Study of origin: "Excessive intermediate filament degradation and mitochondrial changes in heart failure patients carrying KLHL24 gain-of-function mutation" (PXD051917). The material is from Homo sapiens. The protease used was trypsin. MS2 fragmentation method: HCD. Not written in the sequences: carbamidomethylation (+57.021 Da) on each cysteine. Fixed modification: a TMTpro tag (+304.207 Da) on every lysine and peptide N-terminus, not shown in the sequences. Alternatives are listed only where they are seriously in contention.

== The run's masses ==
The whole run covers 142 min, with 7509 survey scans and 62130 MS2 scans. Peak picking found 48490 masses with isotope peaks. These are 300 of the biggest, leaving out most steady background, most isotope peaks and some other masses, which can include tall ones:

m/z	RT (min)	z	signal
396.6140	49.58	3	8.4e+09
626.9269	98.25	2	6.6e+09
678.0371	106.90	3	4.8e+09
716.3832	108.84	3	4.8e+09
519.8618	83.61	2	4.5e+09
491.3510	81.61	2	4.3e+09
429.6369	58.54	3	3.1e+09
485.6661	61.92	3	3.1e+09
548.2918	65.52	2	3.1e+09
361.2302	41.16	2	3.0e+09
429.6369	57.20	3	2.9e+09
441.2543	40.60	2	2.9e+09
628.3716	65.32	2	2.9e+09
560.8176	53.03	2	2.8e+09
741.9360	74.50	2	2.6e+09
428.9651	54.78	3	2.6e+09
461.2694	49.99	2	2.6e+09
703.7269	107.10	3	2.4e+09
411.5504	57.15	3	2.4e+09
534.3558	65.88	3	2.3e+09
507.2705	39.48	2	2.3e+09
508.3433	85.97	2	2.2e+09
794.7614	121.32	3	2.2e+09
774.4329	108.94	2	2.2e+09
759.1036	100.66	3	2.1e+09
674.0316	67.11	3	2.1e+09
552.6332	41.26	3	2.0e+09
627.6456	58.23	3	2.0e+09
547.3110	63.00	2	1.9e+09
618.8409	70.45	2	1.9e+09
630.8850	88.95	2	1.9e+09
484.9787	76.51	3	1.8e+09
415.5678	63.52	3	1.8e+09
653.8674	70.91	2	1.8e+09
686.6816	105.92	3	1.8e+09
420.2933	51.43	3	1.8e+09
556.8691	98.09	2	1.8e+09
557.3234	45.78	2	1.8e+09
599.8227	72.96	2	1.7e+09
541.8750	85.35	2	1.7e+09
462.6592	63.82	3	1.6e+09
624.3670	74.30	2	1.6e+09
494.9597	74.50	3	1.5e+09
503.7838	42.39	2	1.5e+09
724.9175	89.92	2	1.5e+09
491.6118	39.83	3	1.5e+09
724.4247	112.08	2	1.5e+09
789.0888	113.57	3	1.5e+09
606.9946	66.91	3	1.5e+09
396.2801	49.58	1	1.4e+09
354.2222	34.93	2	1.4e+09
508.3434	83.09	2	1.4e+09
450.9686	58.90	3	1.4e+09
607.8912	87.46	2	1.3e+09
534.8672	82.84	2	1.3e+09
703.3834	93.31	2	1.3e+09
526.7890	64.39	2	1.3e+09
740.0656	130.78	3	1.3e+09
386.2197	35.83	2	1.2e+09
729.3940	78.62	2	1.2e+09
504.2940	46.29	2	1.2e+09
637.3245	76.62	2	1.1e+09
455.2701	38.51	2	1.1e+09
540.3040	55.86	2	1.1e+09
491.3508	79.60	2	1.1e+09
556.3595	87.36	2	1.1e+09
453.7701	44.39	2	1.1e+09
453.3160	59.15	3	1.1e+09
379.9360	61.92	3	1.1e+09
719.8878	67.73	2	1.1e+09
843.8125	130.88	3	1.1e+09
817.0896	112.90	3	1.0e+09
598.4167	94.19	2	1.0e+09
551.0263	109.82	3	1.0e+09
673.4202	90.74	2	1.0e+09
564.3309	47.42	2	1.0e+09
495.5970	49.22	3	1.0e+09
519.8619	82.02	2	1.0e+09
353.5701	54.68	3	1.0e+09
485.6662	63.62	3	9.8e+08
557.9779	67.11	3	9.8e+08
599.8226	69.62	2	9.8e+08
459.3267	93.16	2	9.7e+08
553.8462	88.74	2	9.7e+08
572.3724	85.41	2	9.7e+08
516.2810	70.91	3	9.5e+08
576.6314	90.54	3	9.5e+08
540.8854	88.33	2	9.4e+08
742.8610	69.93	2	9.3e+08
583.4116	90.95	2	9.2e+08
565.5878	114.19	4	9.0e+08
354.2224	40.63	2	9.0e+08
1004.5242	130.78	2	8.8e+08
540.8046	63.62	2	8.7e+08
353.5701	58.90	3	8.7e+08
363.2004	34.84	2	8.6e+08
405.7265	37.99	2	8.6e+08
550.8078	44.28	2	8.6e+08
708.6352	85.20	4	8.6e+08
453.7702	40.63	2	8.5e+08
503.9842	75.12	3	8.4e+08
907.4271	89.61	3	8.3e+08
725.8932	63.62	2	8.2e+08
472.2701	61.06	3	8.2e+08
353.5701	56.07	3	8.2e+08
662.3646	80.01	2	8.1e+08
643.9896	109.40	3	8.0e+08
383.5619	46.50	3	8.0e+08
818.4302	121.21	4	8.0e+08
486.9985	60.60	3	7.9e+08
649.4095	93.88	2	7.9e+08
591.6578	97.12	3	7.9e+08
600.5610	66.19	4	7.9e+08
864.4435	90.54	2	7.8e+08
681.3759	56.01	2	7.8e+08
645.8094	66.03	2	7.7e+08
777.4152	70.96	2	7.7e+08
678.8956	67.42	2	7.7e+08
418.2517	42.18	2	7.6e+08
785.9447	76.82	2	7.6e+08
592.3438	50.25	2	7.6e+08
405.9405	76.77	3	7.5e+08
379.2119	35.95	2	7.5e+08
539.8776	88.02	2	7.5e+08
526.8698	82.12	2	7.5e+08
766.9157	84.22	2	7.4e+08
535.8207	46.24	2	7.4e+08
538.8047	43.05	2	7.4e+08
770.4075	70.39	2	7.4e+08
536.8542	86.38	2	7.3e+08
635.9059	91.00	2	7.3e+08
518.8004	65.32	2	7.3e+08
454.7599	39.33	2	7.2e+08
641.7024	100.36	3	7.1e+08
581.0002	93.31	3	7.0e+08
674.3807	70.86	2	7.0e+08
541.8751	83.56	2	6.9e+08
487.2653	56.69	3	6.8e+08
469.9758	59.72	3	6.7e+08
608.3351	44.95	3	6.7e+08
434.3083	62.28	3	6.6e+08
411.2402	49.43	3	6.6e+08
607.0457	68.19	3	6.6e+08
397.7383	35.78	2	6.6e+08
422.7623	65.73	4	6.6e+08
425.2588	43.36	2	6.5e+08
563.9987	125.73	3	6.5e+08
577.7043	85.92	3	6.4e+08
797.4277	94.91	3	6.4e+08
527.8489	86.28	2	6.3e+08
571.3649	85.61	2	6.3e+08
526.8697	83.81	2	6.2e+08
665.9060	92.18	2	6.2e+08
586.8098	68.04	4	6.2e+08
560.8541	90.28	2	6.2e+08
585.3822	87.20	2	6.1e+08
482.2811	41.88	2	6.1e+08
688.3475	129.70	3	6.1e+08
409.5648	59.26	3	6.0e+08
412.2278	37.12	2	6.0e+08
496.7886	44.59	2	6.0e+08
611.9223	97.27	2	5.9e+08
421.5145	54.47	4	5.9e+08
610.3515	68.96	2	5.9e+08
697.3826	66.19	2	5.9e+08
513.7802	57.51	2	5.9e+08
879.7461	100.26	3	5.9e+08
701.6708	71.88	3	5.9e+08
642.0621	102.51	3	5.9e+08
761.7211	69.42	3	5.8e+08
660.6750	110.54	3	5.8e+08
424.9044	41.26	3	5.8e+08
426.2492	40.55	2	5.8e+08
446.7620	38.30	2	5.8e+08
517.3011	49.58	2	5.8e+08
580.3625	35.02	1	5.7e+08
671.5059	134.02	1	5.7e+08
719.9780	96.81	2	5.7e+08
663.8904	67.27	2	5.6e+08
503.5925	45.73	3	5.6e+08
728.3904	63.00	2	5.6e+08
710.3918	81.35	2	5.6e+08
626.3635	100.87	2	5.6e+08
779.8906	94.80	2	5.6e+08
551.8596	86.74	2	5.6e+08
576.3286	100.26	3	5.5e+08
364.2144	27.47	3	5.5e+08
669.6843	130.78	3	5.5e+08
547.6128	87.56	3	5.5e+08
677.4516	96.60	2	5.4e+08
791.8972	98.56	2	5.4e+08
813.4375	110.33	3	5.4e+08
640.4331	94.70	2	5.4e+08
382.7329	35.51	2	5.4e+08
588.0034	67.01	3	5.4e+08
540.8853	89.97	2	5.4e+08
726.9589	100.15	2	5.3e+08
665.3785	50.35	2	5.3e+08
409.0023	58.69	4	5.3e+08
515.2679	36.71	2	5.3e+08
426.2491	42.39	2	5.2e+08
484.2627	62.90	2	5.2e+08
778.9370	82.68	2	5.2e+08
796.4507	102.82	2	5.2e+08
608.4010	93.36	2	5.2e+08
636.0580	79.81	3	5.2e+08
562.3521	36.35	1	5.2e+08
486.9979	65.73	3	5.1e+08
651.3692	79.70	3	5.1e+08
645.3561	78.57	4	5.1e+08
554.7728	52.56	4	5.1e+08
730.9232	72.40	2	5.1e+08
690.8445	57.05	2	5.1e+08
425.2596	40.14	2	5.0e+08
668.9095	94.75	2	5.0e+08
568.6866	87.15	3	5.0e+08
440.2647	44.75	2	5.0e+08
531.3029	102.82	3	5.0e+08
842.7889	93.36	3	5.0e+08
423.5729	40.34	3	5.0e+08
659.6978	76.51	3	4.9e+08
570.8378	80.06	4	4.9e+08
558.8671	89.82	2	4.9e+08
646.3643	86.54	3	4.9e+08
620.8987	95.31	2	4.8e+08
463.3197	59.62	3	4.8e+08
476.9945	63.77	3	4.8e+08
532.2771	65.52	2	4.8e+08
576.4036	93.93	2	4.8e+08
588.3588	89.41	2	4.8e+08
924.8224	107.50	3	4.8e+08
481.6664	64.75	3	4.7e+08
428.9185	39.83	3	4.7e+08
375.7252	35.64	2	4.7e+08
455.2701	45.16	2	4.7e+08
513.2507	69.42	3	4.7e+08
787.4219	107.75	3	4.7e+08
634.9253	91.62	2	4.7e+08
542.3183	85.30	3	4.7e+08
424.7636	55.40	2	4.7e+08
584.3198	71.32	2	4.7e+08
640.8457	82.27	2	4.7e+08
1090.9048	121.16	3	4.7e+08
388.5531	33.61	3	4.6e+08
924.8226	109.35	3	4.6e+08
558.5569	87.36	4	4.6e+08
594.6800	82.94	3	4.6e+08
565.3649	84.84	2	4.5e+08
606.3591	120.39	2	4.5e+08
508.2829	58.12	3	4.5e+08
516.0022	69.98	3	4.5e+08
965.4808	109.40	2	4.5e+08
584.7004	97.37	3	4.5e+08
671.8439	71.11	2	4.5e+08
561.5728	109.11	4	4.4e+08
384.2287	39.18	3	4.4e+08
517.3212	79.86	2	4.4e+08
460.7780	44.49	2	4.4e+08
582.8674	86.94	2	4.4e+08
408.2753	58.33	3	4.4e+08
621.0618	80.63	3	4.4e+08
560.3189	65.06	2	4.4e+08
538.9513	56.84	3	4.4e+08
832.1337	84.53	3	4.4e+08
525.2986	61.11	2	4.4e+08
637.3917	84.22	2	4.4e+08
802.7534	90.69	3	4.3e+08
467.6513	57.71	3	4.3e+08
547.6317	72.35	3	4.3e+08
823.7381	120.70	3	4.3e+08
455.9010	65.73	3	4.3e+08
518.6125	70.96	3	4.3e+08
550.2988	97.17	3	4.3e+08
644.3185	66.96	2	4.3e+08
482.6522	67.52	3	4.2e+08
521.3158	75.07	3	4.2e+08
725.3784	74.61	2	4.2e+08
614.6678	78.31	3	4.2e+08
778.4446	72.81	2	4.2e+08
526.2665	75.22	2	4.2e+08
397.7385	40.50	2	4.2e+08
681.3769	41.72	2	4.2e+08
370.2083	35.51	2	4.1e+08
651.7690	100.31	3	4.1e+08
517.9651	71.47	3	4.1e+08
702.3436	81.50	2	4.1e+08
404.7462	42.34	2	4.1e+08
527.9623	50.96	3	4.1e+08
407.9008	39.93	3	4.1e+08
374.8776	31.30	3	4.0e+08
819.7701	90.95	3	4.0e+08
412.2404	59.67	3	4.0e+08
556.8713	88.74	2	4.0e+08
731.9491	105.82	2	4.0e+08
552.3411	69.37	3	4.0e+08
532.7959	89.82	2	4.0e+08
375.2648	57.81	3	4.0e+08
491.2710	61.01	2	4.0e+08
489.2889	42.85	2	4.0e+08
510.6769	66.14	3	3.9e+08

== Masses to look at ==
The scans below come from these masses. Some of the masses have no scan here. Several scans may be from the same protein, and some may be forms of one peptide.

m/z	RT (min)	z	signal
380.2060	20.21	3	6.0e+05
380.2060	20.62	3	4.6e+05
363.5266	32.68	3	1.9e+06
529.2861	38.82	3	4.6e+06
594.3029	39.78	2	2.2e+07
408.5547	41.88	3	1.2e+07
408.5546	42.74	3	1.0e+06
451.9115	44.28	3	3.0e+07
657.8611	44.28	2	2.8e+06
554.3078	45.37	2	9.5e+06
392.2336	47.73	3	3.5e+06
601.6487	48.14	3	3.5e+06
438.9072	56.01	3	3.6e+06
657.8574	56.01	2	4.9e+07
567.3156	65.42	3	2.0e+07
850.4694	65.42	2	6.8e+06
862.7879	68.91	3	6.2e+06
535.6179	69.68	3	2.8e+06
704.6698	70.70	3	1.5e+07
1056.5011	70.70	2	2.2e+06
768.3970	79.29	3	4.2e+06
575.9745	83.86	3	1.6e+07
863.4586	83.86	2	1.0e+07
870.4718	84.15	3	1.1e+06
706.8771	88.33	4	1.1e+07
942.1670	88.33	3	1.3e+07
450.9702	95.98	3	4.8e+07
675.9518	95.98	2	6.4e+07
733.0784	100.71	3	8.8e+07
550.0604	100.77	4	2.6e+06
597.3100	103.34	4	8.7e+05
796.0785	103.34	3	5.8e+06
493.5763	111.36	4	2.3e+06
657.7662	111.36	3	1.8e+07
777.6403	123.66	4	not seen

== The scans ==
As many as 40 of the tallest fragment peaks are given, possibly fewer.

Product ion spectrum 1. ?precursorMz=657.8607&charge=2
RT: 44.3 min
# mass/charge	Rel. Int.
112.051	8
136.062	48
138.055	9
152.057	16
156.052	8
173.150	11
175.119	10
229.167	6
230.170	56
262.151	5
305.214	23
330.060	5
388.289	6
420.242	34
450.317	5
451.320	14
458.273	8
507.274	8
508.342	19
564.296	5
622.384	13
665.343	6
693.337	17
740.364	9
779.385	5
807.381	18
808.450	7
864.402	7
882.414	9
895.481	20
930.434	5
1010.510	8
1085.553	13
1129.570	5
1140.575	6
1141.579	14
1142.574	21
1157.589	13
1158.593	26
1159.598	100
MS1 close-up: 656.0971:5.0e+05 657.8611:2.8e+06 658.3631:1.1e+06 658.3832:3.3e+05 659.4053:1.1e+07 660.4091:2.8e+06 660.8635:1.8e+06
Likeliest peptide: DSGENGK
How sure: 99%
Other possibilities: -
Peak identities: 451.32 [y1], 508.34 [y2], 622.38 [y3], 808.45 [y5], 895.48 [y6], 420.24 [b1], 507.27 [b2], 564.30 [b3], 693.34 [b4], 807.38 [b5], 864.40 [b6], 665.34 [a4], 779.39 [a5], 305.21 [whole tag]

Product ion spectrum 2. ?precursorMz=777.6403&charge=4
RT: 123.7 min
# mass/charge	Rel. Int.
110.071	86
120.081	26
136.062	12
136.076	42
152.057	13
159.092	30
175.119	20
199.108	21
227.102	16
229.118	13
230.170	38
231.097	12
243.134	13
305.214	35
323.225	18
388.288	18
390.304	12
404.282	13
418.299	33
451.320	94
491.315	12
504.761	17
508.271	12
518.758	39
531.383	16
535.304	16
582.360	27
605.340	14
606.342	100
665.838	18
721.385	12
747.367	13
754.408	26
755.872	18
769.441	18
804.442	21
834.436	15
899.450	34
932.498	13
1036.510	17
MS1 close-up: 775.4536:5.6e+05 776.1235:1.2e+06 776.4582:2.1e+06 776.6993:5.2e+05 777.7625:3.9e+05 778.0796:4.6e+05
Likeliest peptide: SVDPTQTEYQGMIEIVEEGDMK
How sure: 90%
Other possibilities: -
Peak identities: 451.32 [y1], 582.36 [y2], 754.41 [y4], 491.32 [b2], 606.34 [b3], 804.44 [b5], 932.50 [b6], 136.08 [imm(Y)], 305.21 [whole tag]

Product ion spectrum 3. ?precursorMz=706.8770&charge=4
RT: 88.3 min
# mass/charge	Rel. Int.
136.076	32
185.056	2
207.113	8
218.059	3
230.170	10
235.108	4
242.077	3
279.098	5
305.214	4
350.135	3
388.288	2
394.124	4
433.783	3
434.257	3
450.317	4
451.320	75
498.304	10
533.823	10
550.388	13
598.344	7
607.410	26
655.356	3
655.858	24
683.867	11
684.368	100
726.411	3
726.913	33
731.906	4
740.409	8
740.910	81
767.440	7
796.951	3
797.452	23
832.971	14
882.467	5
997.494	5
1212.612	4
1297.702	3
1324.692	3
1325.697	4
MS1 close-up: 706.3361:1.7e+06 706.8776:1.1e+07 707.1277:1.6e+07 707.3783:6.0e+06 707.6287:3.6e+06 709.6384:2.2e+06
Likeliest peptide: EKEAEDGIIAYDDCGVK
How sure: 99%
Other possibilities: -
Peak identities: 451.32 [y1], 550.39 [y2], 607.41 [y3], 767.44 [y4], 882.47 [y5], 997.49 [y6], 434.26 [b1], 433.78 [b2(2+)], 498.30 [b3(2+)], 533.82 [b4(2+)], 598.34 [b5(2+)], 655.86 [b6(2+)], 684.37 [b7(2+)], 740.91 [b8(2+)], 797.45 [b9(2+)], 832.97 [b10(2+)], 731.91 [b8-H2O(2+)], 207.11 [internal AY-CO], 218.06 [internal CG], 235.11 [internal AY], 279.10 [internal YD], 350.14 [internal AYD], 394.12 [internal YDD], 136.08 [imm(Y)], 305.21 [whole tag]

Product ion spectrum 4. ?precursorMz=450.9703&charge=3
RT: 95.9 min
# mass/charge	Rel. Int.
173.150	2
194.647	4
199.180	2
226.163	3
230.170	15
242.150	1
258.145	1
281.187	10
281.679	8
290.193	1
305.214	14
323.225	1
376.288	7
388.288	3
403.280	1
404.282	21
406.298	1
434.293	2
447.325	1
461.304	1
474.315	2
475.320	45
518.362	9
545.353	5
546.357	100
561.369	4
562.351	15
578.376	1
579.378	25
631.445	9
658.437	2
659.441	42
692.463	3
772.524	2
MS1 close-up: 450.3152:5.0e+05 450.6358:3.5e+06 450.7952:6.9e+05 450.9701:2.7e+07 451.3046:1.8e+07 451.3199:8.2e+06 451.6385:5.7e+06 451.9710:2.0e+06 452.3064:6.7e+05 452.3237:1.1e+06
Likeliest peptide: VAALIQK
How sure: 80%
Other possibilities: VAALLQK - 15%
Peak identities for the leading candidate: 226.16 [y1(2+)], 579.38 [y2], 290.19 [y2(2+)], 692.46 [y3], 403.28 [y4(2+)], 474.32 [y6(2+)], 404.28 [b1], 475.32 [b2], 546.36 [b3], 659.44 [b4], 772.52 [b5], 434.29 [y1-NH3], 561.37 [y2-H2O], 562.35 [y2-NH3], 281.68 [y2-NH3(2+)], 376.29 [a1], 447.33 [a2], 518.36 [a3], 631.45 [a4], 242.15 [internal IQ], 305.21 [whole tag]

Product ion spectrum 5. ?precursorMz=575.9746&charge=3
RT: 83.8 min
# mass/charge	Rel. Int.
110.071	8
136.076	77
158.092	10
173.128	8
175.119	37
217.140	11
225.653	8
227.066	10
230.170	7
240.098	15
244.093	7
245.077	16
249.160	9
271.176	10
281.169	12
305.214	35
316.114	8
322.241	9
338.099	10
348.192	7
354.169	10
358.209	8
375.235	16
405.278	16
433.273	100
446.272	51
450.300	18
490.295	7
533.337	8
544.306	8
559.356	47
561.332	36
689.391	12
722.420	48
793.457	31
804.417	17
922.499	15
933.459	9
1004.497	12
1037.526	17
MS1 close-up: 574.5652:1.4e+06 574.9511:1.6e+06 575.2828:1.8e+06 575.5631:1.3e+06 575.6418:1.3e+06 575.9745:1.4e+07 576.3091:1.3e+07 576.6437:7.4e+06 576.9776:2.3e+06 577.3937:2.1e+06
Likeliest peptide: QQQDEAYLASLR
How sure: 99%
Other possibilities: -
Peak identities: 175.12 [y1], 375.24 [y3], 446.27 [y4], 559.36 [y5], 722.42 [y6], 793.46 [y7], 922.50 [y8], 1037.53 [y9], 433.27 [b1], 561.33 [b2], 689.39 [b3], 804.42 [b4], 933.46 [b5], 1004.50 [b6], 158.09 [y1-NH3], 271.18 [y2-NH3], 358.21 [y3-NH3], 544.31 [b2-NH3], 405.28 [a1], 533.34 [a2], 227.07 [internal DE-H2O], 244.09 [internal QD], 245.08 [internal DE], 316.11 [internal DEA], 348.19 [internal AYL], 136.08 [imm(Y)], 305.21 [whole tag]

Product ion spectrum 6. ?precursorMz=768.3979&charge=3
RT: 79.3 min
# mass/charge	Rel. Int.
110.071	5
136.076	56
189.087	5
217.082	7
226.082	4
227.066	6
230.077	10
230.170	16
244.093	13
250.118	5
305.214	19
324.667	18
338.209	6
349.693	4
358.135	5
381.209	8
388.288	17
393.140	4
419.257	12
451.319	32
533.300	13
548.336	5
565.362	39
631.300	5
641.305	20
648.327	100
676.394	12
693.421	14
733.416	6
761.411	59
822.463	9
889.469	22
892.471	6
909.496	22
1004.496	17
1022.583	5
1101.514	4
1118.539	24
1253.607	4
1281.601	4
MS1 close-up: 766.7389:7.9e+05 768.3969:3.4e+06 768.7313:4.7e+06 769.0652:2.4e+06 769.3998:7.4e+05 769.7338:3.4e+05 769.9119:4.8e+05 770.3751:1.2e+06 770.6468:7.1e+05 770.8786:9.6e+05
Likeliest peptide: NNDLQDNYLSEQNK
How sure: 99%
Other possibilities: -
Peak identities: 451.32 [y1], 565.36 [y2], 693.42 [y3], 822.46 [y4], 909.50 [y5], 1022.58 [y6], 419.26 [b1], 533.30 [b2], 648.33 [b3], 761.41 [b4], 889.47 [b5], 1004.50 [b6], 1118.54 [b7], 1281.60 [b8], 548.34 [y2-NH3], 676.39 [y3-NH3], 892.47 [y5-NH3], 631.30 [b3-NH3], 1101.51 [b7-NH3], 733.42 [a4], 1253.61 [a8], 189.09 [internal SE-CO], 217.08 [internal SE], 230.08 [internal ND], 244.09 [internal QD], 358.14 [internal QDN], 393.14 [internal DNY], 136.08 [imm(Y)], 305.21 [whole tag]

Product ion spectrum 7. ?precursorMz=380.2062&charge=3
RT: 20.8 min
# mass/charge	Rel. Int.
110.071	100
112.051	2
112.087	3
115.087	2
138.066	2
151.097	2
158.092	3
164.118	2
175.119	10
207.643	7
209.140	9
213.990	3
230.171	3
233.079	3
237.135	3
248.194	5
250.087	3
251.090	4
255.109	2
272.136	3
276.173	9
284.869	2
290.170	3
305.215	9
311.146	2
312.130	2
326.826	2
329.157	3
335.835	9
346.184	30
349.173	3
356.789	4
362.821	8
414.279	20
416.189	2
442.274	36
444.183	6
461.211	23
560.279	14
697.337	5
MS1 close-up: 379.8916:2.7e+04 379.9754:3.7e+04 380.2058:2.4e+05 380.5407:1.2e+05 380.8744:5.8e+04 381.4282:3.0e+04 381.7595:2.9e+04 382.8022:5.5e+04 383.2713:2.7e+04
Likeliest peptide: HHVN(deam)GNR
How sure: 99%
Other possibilities: -
Peak identities: 175.12 [y1], 346.18 [y3], 461.21 [y4], 560.28 [y5], 697.34 [y6], 349.17 [y6(2+)], 442.27 [b1], 290.17 [b2(2+)], 158.09 [y1-NH3], 272.14 [y2-NH3], 329.16 [y3-NH3], 444.18 [y4-NH3], 414.28 [a1], 209.14 [internal HV-CO], 237.14 [internal HV], 110.07 [imm(H)], 112.09 [imm(R-NH3)], 305.22 [whole tag]

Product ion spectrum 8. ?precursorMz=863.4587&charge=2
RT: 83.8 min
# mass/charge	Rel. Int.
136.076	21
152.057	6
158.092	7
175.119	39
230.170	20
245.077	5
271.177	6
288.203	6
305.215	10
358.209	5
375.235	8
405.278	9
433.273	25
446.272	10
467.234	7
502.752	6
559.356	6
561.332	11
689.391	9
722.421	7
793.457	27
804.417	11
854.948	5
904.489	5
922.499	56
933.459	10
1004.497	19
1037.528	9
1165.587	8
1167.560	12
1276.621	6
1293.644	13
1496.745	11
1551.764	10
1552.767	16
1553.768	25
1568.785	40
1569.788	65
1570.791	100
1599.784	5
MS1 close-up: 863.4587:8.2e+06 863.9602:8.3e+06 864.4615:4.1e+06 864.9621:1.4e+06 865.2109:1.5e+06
The same neutral mass as scan 5, at another charge and at about the same time. Recurring here: scan 5's y1, y3, y4, y5, y6, y7, y8 and y9.
Likeliest peptide: QQQDEAYLASLR
How sure: 99%
Other possibilities: -
Peak identities: 175.12 [y1], 288.20 [y2], 375.24 [y3], 446.27 [y4], 559.36 [y5], 722.42 [y6], 793.46 [y7], 922.50 [y8], 1037.53 [y9], 1165.59 [y10], 1293.64 [y11], 433.27 [b1], 561.33 [b2], 689.39 [b3], 804.42 [b4], 933.46 [b5], 1004.50 [b6], 1167.56 [b7], 158.09 [y1-NH3], 271.18 [y2-NH3], 358.21 [y3-NH3], 904.49 [y8-H2O], 1276.62 [y11-NH3], 405.28 [a1], 854.95 [precursor-NH3(2+)], 245.08 [internal DE], 136.08 [imm(Y)], 305.22 [whole tag]

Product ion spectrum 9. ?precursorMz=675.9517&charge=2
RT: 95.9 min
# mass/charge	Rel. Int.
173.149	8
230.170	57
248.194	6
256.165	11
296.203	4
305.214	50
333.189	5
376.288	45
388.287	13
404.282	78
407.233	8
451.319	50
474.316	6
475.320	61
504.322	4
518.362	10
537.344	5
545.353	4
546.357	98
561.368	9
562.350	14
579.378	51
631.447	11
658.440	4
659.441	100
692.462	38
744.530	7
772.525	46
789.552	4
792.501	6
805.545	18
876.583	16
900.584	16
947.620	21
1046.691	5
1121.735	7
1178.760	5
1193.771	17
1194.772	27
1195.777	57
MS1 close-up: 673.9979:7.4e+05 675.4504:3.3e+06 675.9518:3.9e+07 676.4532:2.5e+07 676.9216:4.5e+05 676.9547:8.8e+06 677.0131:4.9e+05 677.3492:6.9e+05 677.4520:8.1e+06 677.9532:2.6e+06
Likeliest peptide: VAALIQK
How sure: 80%
Other possibilities: VAALLQK - 15%
Peak identities for the leading candidate: 451.32 [y1], 579.38 [y2], 692.46 [y3], 805.55 [y4], 876.58 [y5], 947.62 [y6], 474.32 [y6(2+)], 404.28 [b1], 475.32 [b2], 546.36 [b3], 659.44 [b4], 772.53 [b5], 900.58 [b6], 561.37 [y2-H2O], 562.35 [y2-NH3], 376.29 [a1], 518.36 [a3], 631.45 [a4], 744.53 [a5], 256.17 [internal AAL], 305.21 [whole tag]

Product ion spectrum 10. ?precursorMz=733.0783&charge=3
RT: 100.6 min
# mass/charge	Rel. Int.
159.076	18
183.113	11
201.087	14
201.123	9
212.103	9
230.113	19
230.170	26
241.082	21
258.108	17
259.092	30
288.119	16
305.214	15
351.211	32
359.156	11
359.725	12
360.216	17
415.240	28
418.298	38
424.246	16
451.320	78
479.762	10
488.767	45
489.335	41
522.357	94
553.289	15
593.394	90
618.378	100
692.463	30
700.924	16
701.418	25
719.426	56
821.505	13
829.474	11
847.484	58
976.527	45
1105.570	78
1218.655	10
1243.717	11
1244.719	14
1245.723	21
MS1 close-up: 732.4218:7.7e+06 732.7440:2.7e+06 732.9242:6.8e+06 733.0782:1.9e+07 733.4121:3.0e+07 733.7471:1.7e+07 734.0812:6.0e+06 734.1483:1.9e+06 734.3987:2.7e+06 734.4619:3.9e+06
Likeliest peptide: LAETQEEISAEVAAK
How sure: 99%
Other possibilities: -
Peak identities: 451.32 [y1], 522.36 [y2], 593.39 [y3], 692.46 [y4], 821.51 [y5], 418.30 [b1], 489.34 [b2], 618.38 [b3], 719.43 [b4], 847.48 [b5], 976.53 [b6], 1105.57 [b7], 1218.66 [b8], 701.42 [b4-H2O], 829.47 [b5-H2O], 159.08 [internal SA], 183.11 [internal IS-H2O], 201.09 [internal AE], 201.12 [internal IS], 212.10 [internal TQ-H2O], 230.11 [internal TQ], 241.08 [internal EE-H2O], 258.11 [internal QE], 259.09 [internal EE], 288.12 [internal SAE], 359.16 [internal ETQ], 305.21 [whole tag]

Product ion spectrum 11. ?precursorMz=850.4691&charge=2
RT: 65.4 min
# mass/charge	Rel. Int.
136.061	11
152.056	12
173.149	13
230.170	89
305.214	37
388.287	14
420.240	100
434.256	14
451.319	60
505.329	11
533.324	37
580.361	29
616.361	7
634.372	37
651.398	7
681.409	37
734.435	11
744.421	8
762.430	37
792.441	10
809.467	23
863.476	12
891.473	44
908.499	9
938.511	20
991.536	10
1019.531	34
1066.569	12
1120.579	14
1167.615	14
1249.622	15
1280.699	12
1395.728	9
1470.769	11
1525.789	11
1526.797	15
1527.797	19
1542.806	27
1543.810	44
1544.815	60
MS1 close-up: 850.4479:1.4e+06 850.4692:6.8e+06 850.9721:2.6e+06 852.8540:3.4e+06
Likeliest peptide: DLTQEQTEK
How sure: 99%
Other possibilities: -
Peak identities: 451.32 [y1], 580.36 [y2], 681.41 [y3], 809.47 [y4], 938.51 [y5], 1066.57 [y6], 1167.62 [y7], 1280.70 [y8], 420.24 [b1], 533.32 [b2], 634.37 [b3], 762.43 [b4], 891.47 [b5], 1019.53 [b6], 1120.58 [b7], 1249.62 [b8], 792.44 [y4-NH3], 616.36 [b3-H2O], 744.42 [b4-H2O], 505.33 [a2], 734.44 [a4], 863.48 [a5], 991.54 [a6], 305.21 [whole tag]

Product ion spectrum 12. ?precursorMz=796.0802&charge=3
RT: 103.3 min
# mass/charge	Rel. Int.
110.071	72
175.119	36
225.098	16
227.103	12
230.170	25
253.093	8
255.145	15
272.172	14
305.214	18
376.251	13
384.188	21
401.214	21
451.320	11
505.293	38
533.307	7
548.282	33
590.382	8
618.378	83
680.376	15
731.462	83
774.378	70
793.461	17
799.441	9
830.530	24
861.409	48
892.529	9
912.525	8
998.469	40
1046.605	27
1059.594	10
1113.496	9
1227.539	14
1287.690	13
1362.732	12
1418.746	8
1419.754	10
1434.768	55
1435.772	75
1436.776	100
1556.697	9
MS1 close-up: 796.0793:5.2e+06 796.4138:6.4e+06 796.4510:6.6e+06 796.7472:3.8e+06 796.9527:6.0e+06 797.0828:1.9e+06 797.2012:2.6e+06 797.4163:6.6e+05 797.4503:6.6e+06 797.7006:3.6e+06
Likeliest peptide: AELLVTDINDHSPEFPER
How sure: 98%
Other possibilities: -
Peak identities: 175.12 [y1], 401.21 [y3], 548.28 [y4], 774.38 [y6], 861.41 [y7], 998.47 [y8], 1113.50 [y9], 1227.54 [y10], 1556.70 [y13], 376.25 [b1], 505.29 [b2], 618.38 [b3], 731.46 [b4], 830.53 [b5], 1046.61 [b7], 384.19 [y3-NH3], 590.38 [a3], 225.10 [internal HS], 227.10 [internal PE], 253.09 [internal DH], 110.07 [imm(H)], 305.21 [whole tag]
Likely interfering peptide: PMFIVNTNVPR [z=2] - 272.17 [y2], 533.31 [b2], 680.38 [b3], 793.46 [b4], 799.44 [y7], 892.53 [b5], 912.53 [y8], 1059.59 [y9]

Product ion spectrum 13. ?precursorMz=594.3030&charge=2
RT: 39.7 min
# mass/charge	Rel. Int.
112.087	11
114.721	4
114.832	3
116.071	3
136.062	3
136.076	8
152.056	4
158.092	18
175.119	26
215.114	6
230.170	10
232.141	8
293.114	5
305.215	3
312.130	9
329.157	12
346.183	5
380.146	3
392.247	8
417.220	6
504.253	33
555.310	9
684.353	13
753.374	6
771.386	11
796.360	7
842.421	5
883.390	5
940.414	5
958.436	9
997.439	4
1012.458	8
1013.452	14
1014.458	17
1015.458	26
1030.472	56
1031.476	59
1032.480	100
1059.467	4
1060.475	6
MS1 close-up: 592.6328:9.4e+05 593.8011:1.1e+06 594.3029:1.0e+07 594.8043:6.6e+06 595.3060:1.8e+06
Likeliest peptide: SYESANGR
How sure: 99%
Other possibilities: -
Peak identities: 175.12 [y1], 232.14 [y2], 346.18 [y3], 417.22 [y4], 504.25 [y5], 796.36 [y7], 392.25 [b1], 555.31 [b2], 684.35 [b3], 771.39 [b4], 842.42 [b5], 158.09 [y1-NH3], 215.11 [y2-NH3], 329.16 [y3-NH3], 753.37 [b4-H2O], 380.15 [internal YES], 112.09 [imm(R-NH3)], 136.08 [imm(Y)], 305.22 [whole tag]

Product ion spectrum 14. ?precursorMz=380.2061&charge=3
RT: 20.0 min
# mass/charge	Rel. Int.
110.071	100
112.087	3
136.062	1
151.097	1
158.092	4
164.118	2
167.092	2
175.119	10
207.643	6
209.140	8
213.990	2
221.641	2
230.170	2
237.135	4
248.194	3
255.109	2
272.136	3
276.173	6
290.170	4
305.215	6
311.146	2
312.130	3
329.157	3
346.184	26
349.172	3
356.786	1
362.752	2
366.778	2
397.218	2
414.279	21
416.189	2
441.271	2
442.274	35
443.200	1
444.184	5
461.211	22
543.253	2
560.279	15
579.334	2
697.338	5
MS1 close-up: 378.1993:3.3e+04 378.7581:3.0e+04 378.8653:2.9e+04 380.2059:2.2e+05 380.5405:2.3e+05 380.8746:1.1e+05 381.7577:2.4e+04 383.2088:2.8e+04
The same precursor as scan 7. The peaks in common include scan 7's b1, b2(2+), y1, y3, y4, y5, y6 and y6(2+).
Likeliest peptide: HHVN(deam)GNR
How sure: 99%
Other possibilities: -
Peak identities: 175.12 [y1], 346.18 [y3], 461.21 [y4], 560.28 [y5], 697.34 [y6], 349.17 [y6(2+)], 442.27 [b1], 221.64 [b1(2+)], 579.33 [b2], 290.17 [b2(2+)], 397.22 [b4(2+)], 158.09 [y1-NH3], 272.14 [y2-NH3], 329.16 [y3-NH3], 443.20 [y4-H2O], 444.18 [y4-NH3], 543.25 [y5-NH3], 414.28 [a1], 209.14 [internal HV-CO], 237.14 [internal HV], 110.07 [imm(H)], 112.09 [imm(R-NH3)], 305.22 [whole tag]

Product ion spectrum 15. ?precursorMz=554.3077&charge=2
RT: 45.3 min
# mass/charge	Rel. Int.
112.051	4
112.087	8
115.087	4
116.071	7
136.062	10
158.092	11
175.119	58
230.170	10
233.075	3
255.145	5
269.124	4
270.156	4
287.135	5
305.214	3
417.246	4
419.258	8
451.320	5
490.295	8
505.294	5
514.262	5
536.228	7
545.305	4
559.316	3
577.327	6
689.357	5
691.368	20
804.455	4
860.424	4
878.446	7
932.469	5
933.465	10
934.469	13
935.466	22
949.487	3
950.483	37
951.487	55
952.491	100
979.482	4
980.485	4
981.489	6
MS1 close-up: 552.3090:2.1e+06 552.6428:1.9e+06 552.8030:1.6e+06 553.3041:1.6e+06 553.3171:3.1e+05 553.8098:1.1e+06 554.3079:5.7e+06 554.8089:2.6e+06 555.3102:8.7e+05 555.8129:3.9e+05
Likeliest peptide: NASNLER
How sure: 99%
Other possibilities: -
Peak identities: 175.12 [y1], 417.25 [y3], 689.36 [y6], 419.26 [b1], 490.30 [b2], 577.33 [b3], 691.37 [b4], 804.46 [b5], 158.09 [y1-NH3], 287.14 [y2-NH3], 514.26 [y4-NH3], 559.32 [b3-H2O], 545.31 [precursor-H2O(2+)], 112.09 [imm(R-NH3)], 305.21 [whole tag]

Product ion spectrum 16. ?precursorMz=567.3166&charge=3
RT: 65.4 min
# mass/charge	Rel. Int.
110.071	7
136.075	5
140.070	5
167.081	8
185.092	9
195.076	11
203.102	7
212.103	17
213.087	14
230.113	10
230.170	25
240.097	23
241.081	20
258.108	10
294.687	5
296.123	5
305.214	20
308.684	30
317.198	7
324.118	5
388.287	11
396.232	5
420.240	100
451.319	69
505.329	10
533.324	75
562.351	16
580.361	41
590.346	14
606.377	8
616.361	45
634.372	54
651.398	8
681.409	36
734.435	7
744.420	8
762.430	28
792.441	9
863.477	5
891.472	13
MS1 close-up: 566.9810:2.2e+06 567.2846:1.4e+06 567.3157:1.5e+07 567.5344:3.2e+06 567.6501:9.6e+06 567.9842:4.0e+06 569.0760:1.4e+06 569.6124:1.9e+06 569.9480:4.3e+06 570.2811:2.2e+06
Same neutral mass as scan 11, in a different charge state and at about the same time. Recurring here: that scan's b1, b2, b3, b4, b5, y1, y2 and y3.
Likeliest peptide: DLTQEQTEK
How sure: 99%
Other possibilities: -
Peak identities: 451.32 [y1], 580.36 [y2], 681.41 [y3], 420.24 [b1], 533.32 [b2], 634.37 [b3], 762.43 [b4], 891.47 [b5], 562.35 [y2-H2O], 792.44 [y4-NH3], 396.23 [y4-H2O(2+)], 616.36 [b3-H2O], 744.42 [b4-H2O], 505.33 [a2], 606.38 [a3], 734.44 [a4], 863.48 [a5], 212.10 [internal TQ-H2O], 230.11 [internal TQ], 240.10 [internal QE-H2O], 258.11 [internal QE], 305.21 [whole tag]

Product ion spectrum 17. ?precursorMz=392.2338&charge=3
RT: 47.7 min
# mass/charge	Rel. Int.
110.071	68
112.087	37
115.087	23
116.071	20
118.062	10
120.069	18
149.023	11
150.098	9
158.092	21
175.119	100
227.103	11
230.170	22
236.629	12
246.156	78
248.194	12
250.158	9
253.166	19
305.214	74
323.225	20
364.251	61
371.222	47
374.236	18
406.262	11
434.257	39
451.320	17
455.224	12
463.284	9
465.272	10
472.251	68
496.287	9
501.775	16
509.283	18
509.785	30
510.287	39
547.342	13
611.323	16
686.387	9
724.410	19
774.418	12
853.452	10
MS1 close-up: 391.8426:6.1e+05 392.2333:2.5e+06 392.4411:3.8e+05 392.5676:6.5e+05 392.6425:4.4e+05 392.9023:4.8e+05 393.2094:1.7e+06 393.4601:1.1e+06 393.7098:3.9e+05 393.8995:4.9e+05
Likeliest peptide: ELRPEAR
How sure: 98%
Other possibilities: -
Peak identities: 175.12 [y1], 246.16 [y2], 472.25 [y4], 236.63 [y4(2+)], 371.22 [y6(2+)], 434.26 [b1], 547.34 [b2], 465.27 [b5(2+)], 158.09 [y1-NH3], 455.22 [y4-NH3], 611.32 [y5-NH3], 724.41 [y6-NH3], 406.26 [a1], 227.10 [internal PE], 496.29 [internal LRPE], 112.09 [imm(R-NH3)], 305.21 [whole tag]

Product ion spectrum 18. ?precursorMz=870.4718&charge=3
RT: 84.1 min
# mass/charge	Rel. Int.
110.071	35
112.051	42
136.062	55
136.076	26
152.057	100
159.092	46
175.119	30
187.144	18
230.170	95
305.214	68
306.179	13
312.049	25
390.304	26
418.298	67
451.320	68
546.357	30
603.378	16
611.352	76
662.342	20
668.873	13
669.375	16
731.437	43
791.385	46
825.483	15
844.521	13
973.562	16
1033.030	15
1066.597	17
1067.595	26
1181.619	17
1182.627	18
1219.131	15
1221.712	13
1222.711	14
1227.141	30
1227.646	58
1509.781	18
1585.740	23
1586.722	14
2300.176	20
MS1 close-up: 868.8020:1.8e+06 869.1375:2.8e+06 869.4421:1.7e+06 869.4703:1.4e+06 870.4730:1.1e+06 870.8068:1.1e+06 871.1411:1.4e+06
Likeliest peptide: LQGQLEQGDDTAAERLEK
How sure: 99%
Other possibilities: -
Peak identities: 451.32 [y1], 1221.71 [y8], 668.87 [y9(2+)], 418.30 [b1], 546.36 [b2], 603.38 [b3], 731.44 [b4], 844.52 [b5], 973.56 [b6], 390.30 [a1], 305.21 [whole tag], 669.38 [y9(2+) iso1], 1222.71 [y8 iso1]

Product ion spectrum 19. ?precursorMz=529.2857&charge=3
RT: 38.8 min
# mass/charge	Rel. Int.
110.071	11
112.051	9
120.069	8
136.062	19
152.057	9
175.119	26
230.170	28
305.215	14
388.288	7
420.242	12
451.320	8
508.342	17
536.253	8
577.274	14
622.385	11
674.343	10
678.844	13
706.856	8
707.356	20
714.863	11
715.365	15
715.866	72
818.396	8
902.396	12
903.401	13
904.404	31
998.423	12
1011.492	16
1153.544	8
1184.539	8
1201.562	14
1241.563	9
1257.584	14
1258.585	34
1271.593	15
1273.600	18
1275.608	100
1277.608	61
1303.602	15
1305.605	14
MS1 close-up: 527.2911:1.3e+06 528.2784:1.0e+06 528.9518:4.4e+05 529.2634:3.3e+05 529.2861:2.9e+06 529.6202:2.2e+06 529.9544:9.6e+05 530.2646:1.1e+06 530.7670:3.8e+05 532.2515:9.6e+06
Against scan 1, this peptide measures about 271.13 Da heavier. The peaks in common include that scan's b1, y1, y2 and y3.
Likeliest peptide: DRDSGENGK
How sure: 90%
Other possibilities: -
Peak identities: 451.32 [y1], 508.34 [y2], 622.39 [y3], 420.24 [b1], 674.34 [b3-NH3], 818.40 [b5-NH3], 305.22 [whole tag]

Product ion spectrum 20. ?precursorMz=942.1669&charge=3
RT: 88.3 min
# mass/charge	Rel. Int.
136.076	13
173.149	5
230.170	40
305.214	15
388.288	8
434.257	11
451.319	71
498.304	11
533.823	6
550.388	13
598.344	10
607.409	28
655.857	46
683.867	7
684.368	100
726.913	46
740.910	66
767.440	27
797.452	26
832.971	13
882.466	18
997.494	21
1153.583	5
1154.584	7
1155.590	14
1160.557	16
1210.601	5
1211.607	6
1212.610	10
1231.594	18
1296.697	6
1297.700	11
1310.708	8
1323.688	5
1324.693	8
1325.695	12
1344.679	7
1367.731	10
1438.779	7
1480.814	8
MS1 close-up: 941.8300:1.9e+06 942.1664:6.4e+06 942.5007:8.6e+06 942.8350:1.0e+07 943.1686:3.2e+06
The same neutral mass as scan 3, at another charge and at about the same time. Shared peaks include scan 3's b9(2+), b10(2+), y1, y2, y3, y4, y5 and y6.
Likeliest peptide: EKEAEDGIIAYDDCGVK
How sure: 99%
Other possibilities: -
Peak identities: 451.32 [y1], 550.39 [y2], 607.41 [y3], 767.44 [y4], 882.47 [y5], 997.49 [y6], 1160.56 [y7], 1231.59 [y8], 1344.68 [y9], 434.26 [b1], 498.30 [b3(2+)], 533.82 [b4(2+)], 598.34 [b5(2+)], 1310.71 [b6], 655.86 [b6(2+)], 1367.73 [b7], 684.37 [b7(2+)], 1480.81 [b8], 740.91 [b8(2+)], 797.45 [b9(2+)], 832.97 [b10(2+)], 136.08 [imm(Y)], 305.21 [whole tag]

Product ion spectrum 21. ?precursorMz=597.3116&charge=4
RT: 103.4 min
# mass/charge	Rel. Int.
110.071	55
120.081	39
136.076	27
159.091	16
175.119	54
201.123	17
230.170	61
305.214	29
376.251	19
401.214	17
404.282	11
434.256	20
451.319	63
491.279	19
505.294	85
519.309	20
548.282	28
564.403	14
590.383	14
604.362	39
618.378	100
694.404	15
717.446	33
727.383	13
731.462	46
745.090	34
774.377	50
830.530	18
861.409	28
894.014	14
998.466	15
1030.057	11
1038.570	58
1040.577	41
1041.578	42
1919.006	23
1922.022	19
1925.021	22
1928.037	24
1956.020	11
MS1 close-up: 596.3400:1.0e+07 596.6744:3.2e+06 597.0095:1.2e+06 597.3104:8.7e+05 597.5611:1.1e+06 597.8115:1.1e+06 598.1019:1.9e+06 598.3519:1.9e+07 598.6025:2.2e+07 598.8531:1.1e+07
Same neutral mass as scan 12, in a different charge state and at about the same time. The peaks in common include scan 12's b4, b5, y1, y3, y4, y6, y7 and y8.
Likeliest peptide: AELLVTDINDHSPEFPER
How sure: 99%
Other possibilities: -
Peak identities: 175.12 [y1], 401.21 [y3], 548.28 [y4], 774.38 [y6], 861.41 [y7], 998.47 [y8], 376.25 [b1], 505.29 [b2], 618.38 [b3], 731.46 [b4], 830.53 [b5], 590.38 [a3], 201.12 [internal VT], 110.07 [imm(H)], 120.08 [imm(F)], 305.21 [whole tag]

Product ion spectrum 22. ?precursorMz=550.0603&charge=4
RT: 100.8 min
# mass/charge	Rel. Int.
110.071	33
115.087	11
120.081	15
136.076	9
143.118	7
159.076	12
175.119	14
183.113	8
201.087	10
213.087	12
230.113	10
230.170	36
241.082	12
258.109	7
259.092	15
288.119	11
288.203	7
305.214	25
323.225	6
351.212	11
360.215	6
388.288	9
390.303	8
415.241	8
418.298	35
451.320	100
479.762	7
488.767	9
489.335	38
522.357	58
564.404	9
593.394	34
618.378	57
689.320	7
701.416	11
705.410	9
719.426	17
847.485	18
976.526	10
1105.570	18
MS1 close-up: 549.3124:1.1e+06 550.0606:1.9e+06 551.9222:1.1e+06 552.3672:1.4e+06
The same neutral mass as scan 10, in a different charge state and at about the same time. Recurring here: scan 10's b3, b4, b5, b6, b7, y1, y2 and y3.
Likeliest peptide: LAETQEEISAEVAAK
How sure: 99%
Other possibilities: -
Peak identities: 451.32 [y1], 522.36 [y2], 593.39 [y3], 418.30 [b1], 489.34 [b2], 618.38 [b3], 719.43 [b4], 847.49 [b5], 976.53 [b6], 1105.57 [b7], 701.42 [b4-H2O], 390.30 [a1], 159.08 [internal SA], 201.09 [internal AE], 230.11 [internal TQ], 241.08 [internal EE-H2O], 258.11 [internal QE], 259.09 [internal EE], 288.12 [internal SAE], 305.21 [whole tag]

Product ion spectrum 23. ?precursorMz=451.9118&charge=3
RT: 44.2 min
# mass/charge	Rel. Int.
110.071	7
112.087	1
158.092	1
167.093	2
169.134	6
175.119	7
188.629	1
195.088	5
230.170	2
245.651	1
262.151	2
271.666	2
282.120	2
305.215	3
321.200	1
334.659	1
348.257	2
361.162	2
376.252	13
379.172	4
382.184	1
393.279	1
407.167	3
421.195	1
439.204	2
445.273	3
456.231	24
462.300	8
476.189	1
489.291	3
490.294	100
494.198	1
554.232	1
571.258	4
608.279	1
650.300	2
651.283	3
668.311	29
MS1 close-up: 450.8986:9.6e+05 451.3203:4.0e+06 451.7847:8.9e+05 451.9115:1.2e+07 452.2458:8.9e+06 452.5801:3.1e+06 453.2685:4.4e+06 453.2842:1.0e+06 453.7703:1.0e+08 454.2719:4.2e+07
Likeliest peptide: ANPVPDGHSR
How sure: 99%
Other possibilities: -
Peak identities: 175.12 [y1], 262.15 [y2], 456.23 [y4], 571.26 [y5], 668.31 [y6], 334.66 [y6(2+)], 376.25 [b1], 490.29 [b2], 158.09 [y1-NH3], 382.18 [y3-NH3], 439.20 [y4-NH3], 554.23 [y5-NH3], 650.30 [y6-H2O], 651.28 [y6-NH3], 348.26 [a1], 462.30 [a2], 167.09 [internal GH-CO], 195.09 [internal GH], 282.12 [internal GHS], 407.17 [internal PDGH], 494.20 [internal PDGHS], 110.07 [imm(H)], 112.09 [imm(R-NH3)], 305.22 [whole tag]

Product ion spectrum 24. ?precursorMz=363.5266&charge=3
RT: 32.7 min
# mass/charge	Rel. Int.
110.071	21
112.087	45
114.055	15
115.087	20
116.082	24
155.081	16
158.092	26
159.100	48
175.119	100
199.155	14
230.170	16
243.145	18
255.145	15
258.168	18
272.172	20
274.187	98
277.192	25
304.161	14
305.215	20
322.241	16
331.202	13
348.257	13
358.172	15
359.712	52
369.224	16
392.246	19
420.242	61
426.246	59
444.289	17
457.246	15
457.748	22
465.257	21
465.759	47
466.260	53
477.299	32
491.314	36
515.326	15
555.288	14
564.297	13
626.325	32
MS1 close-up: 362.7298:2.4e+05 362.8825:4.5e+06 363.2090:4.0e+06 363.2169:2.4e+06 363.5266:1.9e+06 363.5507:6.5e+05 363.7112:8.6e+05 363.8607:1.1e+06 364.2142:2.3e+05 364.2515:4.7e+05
Likeliest peptide: DNGEPPR
How sure: 95%
Other possibilities: -
Peak identities: 175.12 [y1], 272.17 [y2], 369.22 [y3], 555.29 [y5], 420.24 [b1], 158.09 [y1-NH3], 255.15 [y2-NH3], 392.25 [a1], 112.09 [imm(R-NH3)], 305.22 [whole tag]

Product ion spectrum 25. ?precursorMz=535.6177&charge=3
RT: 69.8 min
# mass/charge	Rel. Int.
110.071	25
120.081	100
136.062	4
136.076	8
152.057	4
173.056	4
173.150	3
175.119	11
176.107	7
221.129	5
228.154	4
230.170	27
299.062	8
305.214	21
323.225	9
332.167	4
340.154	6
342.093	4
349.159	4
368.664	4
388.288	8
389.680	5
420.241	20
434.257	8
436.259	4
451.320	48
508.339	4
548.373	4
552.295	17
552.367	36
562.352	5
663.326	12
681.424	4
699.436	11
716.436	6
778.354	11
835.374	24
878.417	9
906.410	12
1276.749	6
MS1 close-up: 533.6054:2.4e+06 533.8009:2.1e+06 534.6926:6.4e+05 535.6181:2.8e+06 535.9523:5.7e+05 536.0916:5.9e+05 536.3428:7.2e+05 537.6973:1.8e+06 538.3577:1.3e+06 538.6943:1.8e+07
Likeliest peptide: DDQDGAFTK
How sure: 99%
Other possibilities: -
Peak identities: 451.32 [y1], 552.37 [y2], 699.44 [y3], 420.24 [b1], 663.33 [b3], 778.35 [b4], 835.37 [b5], 906.41 [b6], 681.42 [y3-H2O], 878.42 [a6], 173.06 [internal DG], 120.08 [imm(F)], 305.21 [whole tag]

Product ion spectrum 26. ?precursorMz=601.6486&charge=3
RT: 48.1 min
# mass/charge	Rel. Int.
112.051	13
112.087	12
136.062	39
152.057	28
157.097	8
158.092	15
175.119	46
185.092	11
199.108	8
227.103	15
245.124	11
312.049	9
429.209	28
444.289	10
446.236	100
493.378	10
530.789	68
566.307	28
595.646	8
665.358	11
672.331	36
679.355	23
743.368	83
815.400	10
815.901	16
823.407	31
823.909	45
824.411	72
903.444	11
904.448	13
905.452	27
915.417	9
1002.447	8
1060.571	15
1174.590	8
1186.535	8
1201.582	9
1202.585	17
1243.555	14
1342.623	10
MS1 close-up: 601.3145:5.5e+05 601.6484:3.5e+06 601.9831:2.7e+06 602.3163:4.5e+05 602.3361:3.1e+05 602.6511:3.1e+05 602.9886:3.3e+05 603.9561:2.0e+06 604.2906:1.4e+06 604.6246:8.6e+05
Likeliest peptide: RVGPSSGDAPEPSSR
How sure: 99%
Other possibilities: -
Peak identities: 175.12 [y1], 446.24 [y4], 672.33 [y6], 743.37 [y7], 915.42 [y9], 1002.45 [y10], 1186.54 [y12], 1243.56 [y13], 1342.62 [y14], 1060.57 [b8], 530.79 [b8(2+)], 566.31 [b9(2+)], 679.36 [b11(2+)], 158.09 [y1-NH3], 245.12 [y2-NH3], 429.21 [y4-NH3], 595.65 [precursor-H2O(3+)], 157.10 [internal VG], 185.09 [internal PS], 199.11 [internal PE-CO], 227.10 [internal PE], 112.09 [imm(R-NH3)]

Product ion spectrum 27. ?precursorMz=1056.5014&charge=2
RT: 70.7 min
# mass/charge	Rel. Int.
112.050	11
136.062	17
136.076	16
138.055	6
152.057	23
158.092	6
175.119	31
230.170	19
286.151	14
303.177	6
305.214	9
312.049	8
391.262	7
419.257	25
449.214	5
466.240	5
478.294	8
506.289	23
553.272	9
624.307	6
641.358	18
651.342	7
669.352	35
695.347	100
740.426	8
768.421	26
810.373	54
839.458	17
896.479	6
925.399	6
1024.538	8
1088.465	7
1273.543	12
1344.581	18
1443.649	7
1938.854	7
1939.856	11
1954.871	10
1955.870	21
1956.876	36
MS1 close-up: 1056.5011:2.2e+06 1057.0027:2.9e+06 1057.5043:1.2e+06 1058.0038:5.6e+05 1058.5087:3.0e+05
Likeliest peptide: NSYVAGQYDDAASYQR
How sure: 99%
Other possibilities: -
Peak identities: 175.12 [y1], 303.18 [y2], 466.24 [y3], 553.27 [y4], 624.31 [y5], 695.35 [y6], 810.37 [y7], 925.40 [y8], 1088.47 [y9], 1273.54 [y11], 1344.58 [y12], 1443.65 [y13], 419.26 [b1], 506.29 [b2], 669.35 [b3], 768.42 [b4], 839.46 [b5], 896.48 [b6], 1024.54 [b7], 158.09 [y1-NH3], 286.15 [y2-NH3], 449.21 [y3-NH3], 651.34 [b3-H2O], 391.26 [a1], 478.29 [a2], 641.36 [a3], 740.43 [a4], 136.08 [imm(Y)], 305.21 [whole tag]

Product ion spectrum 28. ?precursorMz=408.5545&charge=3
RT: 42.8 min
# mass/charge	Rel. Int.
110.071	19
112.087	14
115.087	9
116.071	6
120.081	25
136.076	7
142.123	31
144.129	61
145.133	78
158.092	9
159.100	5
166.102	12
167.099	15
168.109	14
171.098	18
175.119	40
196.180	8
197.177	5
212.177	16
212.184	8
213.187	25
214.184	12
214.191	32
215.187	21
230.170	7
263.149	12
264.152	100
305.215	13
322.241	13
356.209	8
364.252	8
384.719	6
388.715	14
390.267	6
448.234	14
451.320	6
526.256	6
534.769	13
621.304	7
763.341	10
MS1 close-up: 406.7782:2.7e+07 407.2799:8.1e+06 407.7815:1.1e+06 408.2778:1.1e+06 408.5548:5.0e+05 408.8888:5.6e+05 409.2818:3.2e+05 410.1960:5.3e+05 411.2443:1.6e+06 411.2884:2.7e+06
Likeliest peptide: RAEDLCR
How sure: 90%
Other possibilities: -
Peak identities: 175.12 [y1], 448.23 [y3], 763.34 [y6], 388.72 [b4(2+)], 158.09 [y1-NH3], 112.09 [imm(R-NH3)], 305.22 [whole tag]

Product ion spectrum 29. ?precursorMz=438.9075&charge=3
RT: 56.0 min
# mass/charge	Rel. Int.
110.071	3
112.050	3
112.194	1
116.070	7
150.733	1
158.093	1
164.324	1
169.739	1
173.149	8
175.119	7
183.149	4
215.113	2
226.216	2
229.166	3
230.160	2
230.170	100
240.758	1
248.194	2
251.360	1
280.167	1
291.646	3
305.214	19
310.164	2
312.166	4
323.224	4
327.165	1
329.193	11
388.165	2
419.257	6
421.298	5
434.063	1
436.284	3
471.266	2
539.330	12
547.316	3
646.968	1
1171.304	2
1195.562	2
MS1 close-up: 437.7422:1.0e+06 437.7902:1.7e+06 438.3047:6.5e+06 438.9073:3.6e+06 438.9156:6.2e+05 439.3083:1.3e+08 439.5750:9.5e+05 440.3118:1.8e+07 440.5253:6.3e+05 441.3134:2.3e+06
Likeliest peptide: NQNDPLPGR
How sure: 98%
Other possibilities: -
Peak identities: 175.12 [y1], 329.19 [y3], 539.33 [y5], 419.26 [b1], 547.32 [b2], 158.09 [y1-NH3], 215.11 [y2-NH3], 312.17 [y3-NH3], 305.21 [whole tag]

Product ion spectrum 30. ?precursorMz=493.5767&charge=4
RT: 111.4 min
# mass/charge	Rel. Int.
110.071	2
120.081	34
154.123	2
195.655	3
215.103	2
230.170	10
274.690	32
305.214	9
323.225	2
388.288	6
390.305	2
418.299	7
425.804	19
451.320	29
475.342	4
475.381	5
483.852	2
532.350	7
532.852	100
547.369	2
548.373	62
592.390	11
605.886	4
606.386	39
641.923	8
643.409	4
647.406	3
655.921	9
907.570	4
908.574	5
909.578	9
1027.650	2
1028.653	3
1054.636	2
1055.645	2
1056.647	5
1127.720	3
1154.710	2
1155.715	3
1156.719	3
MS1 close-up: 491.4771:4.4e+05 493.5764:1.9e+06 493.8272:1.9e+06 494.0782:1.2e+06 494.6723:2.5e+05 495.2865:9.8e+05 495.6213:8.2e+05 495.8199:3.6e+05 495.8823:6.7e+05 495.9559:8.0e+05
Likeliest peptide: IKVDFVIPK
How sure: 99%
Other possibilities: -
Peak identities: 451.32 [y1], 548.37 [y2], 274.69 [y2(2+)], 418.30 [b1], 425.80 [b2(2+)], 475.34 [b3(2+)], 532.85 [b4(2+)], 606.39 [b5(2+)], 655.92 [b6(2+)], 647.41 [b6-NH3(2+)], 390.31 [a1], 215.10 [internal VD], 120.08 [imm(F)], 305.21 [whole tag]

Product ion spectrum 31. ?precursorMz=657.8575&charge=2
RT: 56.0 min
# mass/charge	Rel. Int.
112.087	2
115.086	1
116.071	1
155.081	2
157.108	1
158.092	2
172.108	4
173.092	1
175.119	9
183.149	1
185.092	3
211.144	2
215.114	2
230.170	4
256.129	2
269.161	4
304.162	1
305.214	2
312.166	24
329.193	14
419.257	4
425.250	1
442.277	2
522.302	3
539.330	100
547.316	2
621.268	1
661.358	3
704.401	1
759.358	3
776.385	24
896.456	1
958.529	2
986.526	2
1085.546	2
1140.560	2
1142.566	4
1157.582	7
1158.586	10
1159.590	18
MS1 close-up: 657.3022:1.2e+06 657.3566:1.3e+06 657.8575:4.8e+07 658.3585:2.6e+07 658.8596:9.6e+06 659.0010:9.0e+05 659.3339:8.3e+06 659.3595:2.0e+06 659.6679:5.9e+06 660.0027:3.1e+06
The same neutral mass as scan 29, at another charge and at about the same time. Shared peaks include scan 29's b1, b2, y1, y3 and y5.
Likeliest peptide: NQNDPLPGR
How sure: 99%
Other possibilities: -
Peak identities: 175.12 [y1], 329.19 [y3], 442.28 [y4], 539.33 [y5], 896.46 [y8], 419.26 [b1], 547.32 [b2], 661.36 [b3], 776.39 [b4], 986.53 [b6], 157.11 [y1-H2O], 158.09 [y1-NH3], 215.11 [y2-NH3], 312.17 [y3-NH3], 425.25 [y4-NH3], 522.30 [y5-NH3], 759.36 [b4-NH3], 958.53 [a6], 155.08 [internal PG], 183.15 [internal PL-CO], 211.14 [internal PL], 112.09 [imm(R-NH3)], 305.21 [whole tag]

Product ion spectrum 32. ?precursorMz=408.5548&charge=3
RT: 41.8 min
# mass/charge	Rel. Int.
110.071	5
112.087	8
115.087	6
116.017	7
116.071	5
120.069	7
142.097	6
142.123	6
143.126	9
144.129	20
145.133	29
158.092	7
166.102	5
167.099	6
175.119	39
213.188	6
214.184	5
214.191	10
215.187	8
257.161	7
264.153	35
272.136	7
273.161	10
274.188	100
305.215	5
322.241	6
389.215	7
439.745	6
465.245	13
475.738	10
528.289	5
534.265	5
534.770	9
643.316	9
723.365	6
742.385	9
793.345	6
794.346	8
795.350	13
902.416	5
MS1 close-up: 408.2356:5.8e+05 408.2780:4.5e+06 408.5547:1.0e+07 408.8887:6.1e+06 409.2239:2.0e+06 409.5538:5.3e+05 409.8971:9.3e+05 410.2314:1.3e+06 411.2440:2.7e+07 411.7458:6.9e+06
Likeliest peptide: CVDRDVR
How sure: 99%
Other possibilities: -
Peak identities: 175.12 [y1], 274.19 [y2], 389.22 [y3], 273.16 [y4(2+)], 465.25 [b1], 475.74 [b5(2+)], 158.09 [y1-NH3], 257.16 [y2-NH3], 528.29 [y4-NH3], 643.32 [y5-NH3], 742.39 [y6-NH3], 272.14 [internal DR], 112.09 [imm(R-NH3)], 305.22 [whole tag]

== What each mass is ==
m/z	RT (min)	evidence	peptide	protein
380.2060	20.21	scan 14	HHVN(deam)GNR	MSRA
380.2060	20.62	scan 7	HHVN(deam)GNR	MSRA
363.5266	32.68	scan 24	DNGEPPR	PCDHB15 (or a close relative)
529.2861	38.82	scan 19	DRDSGENGK	PCDHB15 (or a close relative)
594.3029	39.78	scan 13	SYESANGR	LUC7L2
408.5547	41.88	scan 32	CVDRDVR	CSDE1
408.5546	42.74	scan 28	RAEDLCR	LUZP1
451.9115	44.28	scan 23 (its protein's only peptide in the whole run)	ANPVPDGHSR	ECE1 (rests on one peptide)
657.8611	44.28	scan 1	DSGENGK	PCDHB15 (or a close relative)
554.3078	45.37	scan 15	NASNLER	LUZP1
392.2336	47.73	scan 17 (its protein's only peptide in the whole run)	ELRPEAR	RNPEPL1 (or a close relative) (rests on one peptide)
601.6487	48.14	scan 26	RVGPSSGDAPEPSSR	LUZP1
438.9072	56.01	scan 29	NQNDPLPGR	CSDE1
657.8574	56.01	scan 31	NQNDPLPGR	CSDE1
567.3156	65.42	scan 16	DLTQEQTEK	FAF2
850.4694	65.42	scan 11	DLTQEQTEK	FAF2
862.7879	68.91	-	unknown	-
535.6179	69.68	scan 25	DDQDGAFTK	BLMH
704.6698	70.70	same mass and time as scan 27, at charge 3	NSYVAGQYDDAASYQR	G6PD
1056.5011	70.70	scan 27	NSYVAGQYDDAASYQR	G6PD
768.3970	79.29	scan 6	NNDLQDNYLSEQNK	LUZP1
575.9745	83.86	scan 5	QQQDEAYLASLR	FAF2
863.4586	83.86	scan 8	QQQDEAYLASLR	FAF2
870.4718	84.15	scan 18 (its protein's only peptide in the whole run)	LQGQLEQGDDTAAERLEK	ABCF1 (rests on one peptide)
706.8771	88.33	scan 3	EKEAEDGIIAYDDCGVK	CSDE1
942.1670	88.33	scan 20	EKEAEDGIIAYDDCGVK	CSDE1
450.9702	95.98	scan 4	VAALIQK (I or L uncertain)	BLMH (or a close relative)
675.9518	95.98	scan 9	VAALIQK (I or L uncertain)	BLMH (or a close relative)
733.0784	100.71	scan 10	LAETQEEISAEVAAK	LUC7L2
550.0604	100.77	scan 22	LAETQEEISAEVAAK	LUC7L2
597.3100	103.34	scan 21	AELLVTDINDHSPEFPER	PCDHB15
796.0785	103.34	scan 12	AELLVTDINDHSPEFPER	PCDHB15
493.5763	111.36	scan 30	IKVDFVIPK	CSDE1
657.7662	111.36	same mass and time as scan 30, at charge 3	IKVDFVIPK	CSDE1
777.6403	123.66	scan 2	SVDPTQTEYQGMIEIVEEGDMK	CSDE1

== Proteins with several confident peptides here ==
- Scans 1, 12, 19, 21 and 24: 4 peptides of Protocadherin beta-15 (PCDHB15, Q9Y5E8). These scans cover residues 119-136, 372-380 and 646-652 of its 787 residues. 3 of the peptides could also come from a close relative.
- Scans 2, 3, 20, 29, 30, 31 and 32: 5 peptides of Cold shock domain-containing protein E1 (CSDE1, O75534). These scans cover residues 278-295, 365-371, 451-467 and 607-628 of its 798 residues.
- Scans 4, 9 and 25: 2 peptides of Bleomycin hydrolase (BLMH, Q13867). These scans cover residues 11-17 and 383-391 of its 455 residues. 1 of the peptides could also come from a close relative.
- Scans 5, 8, 11 and 16: 2 peptides of FAS-associated factor 2 (FAF2, Q96CS3). These scans cover residues 8-16 and 291-302 of its 445 residues.
- Scans 6, 15, 26 and 28: 4 peptides of Leucine zipper protein 1 (LUZP1, Q86V48). These scans cover residues 84-90, 231-237, 319-332 and 977-991 of its 1076 residues.
- Scans 10, 13 and 22: 2 peptides of Putative RNA-binding protein Luc7-like 2 (LUC7L2, Q9Y383). These scans cover residues 108-122 and 370-377 of its 392 residues.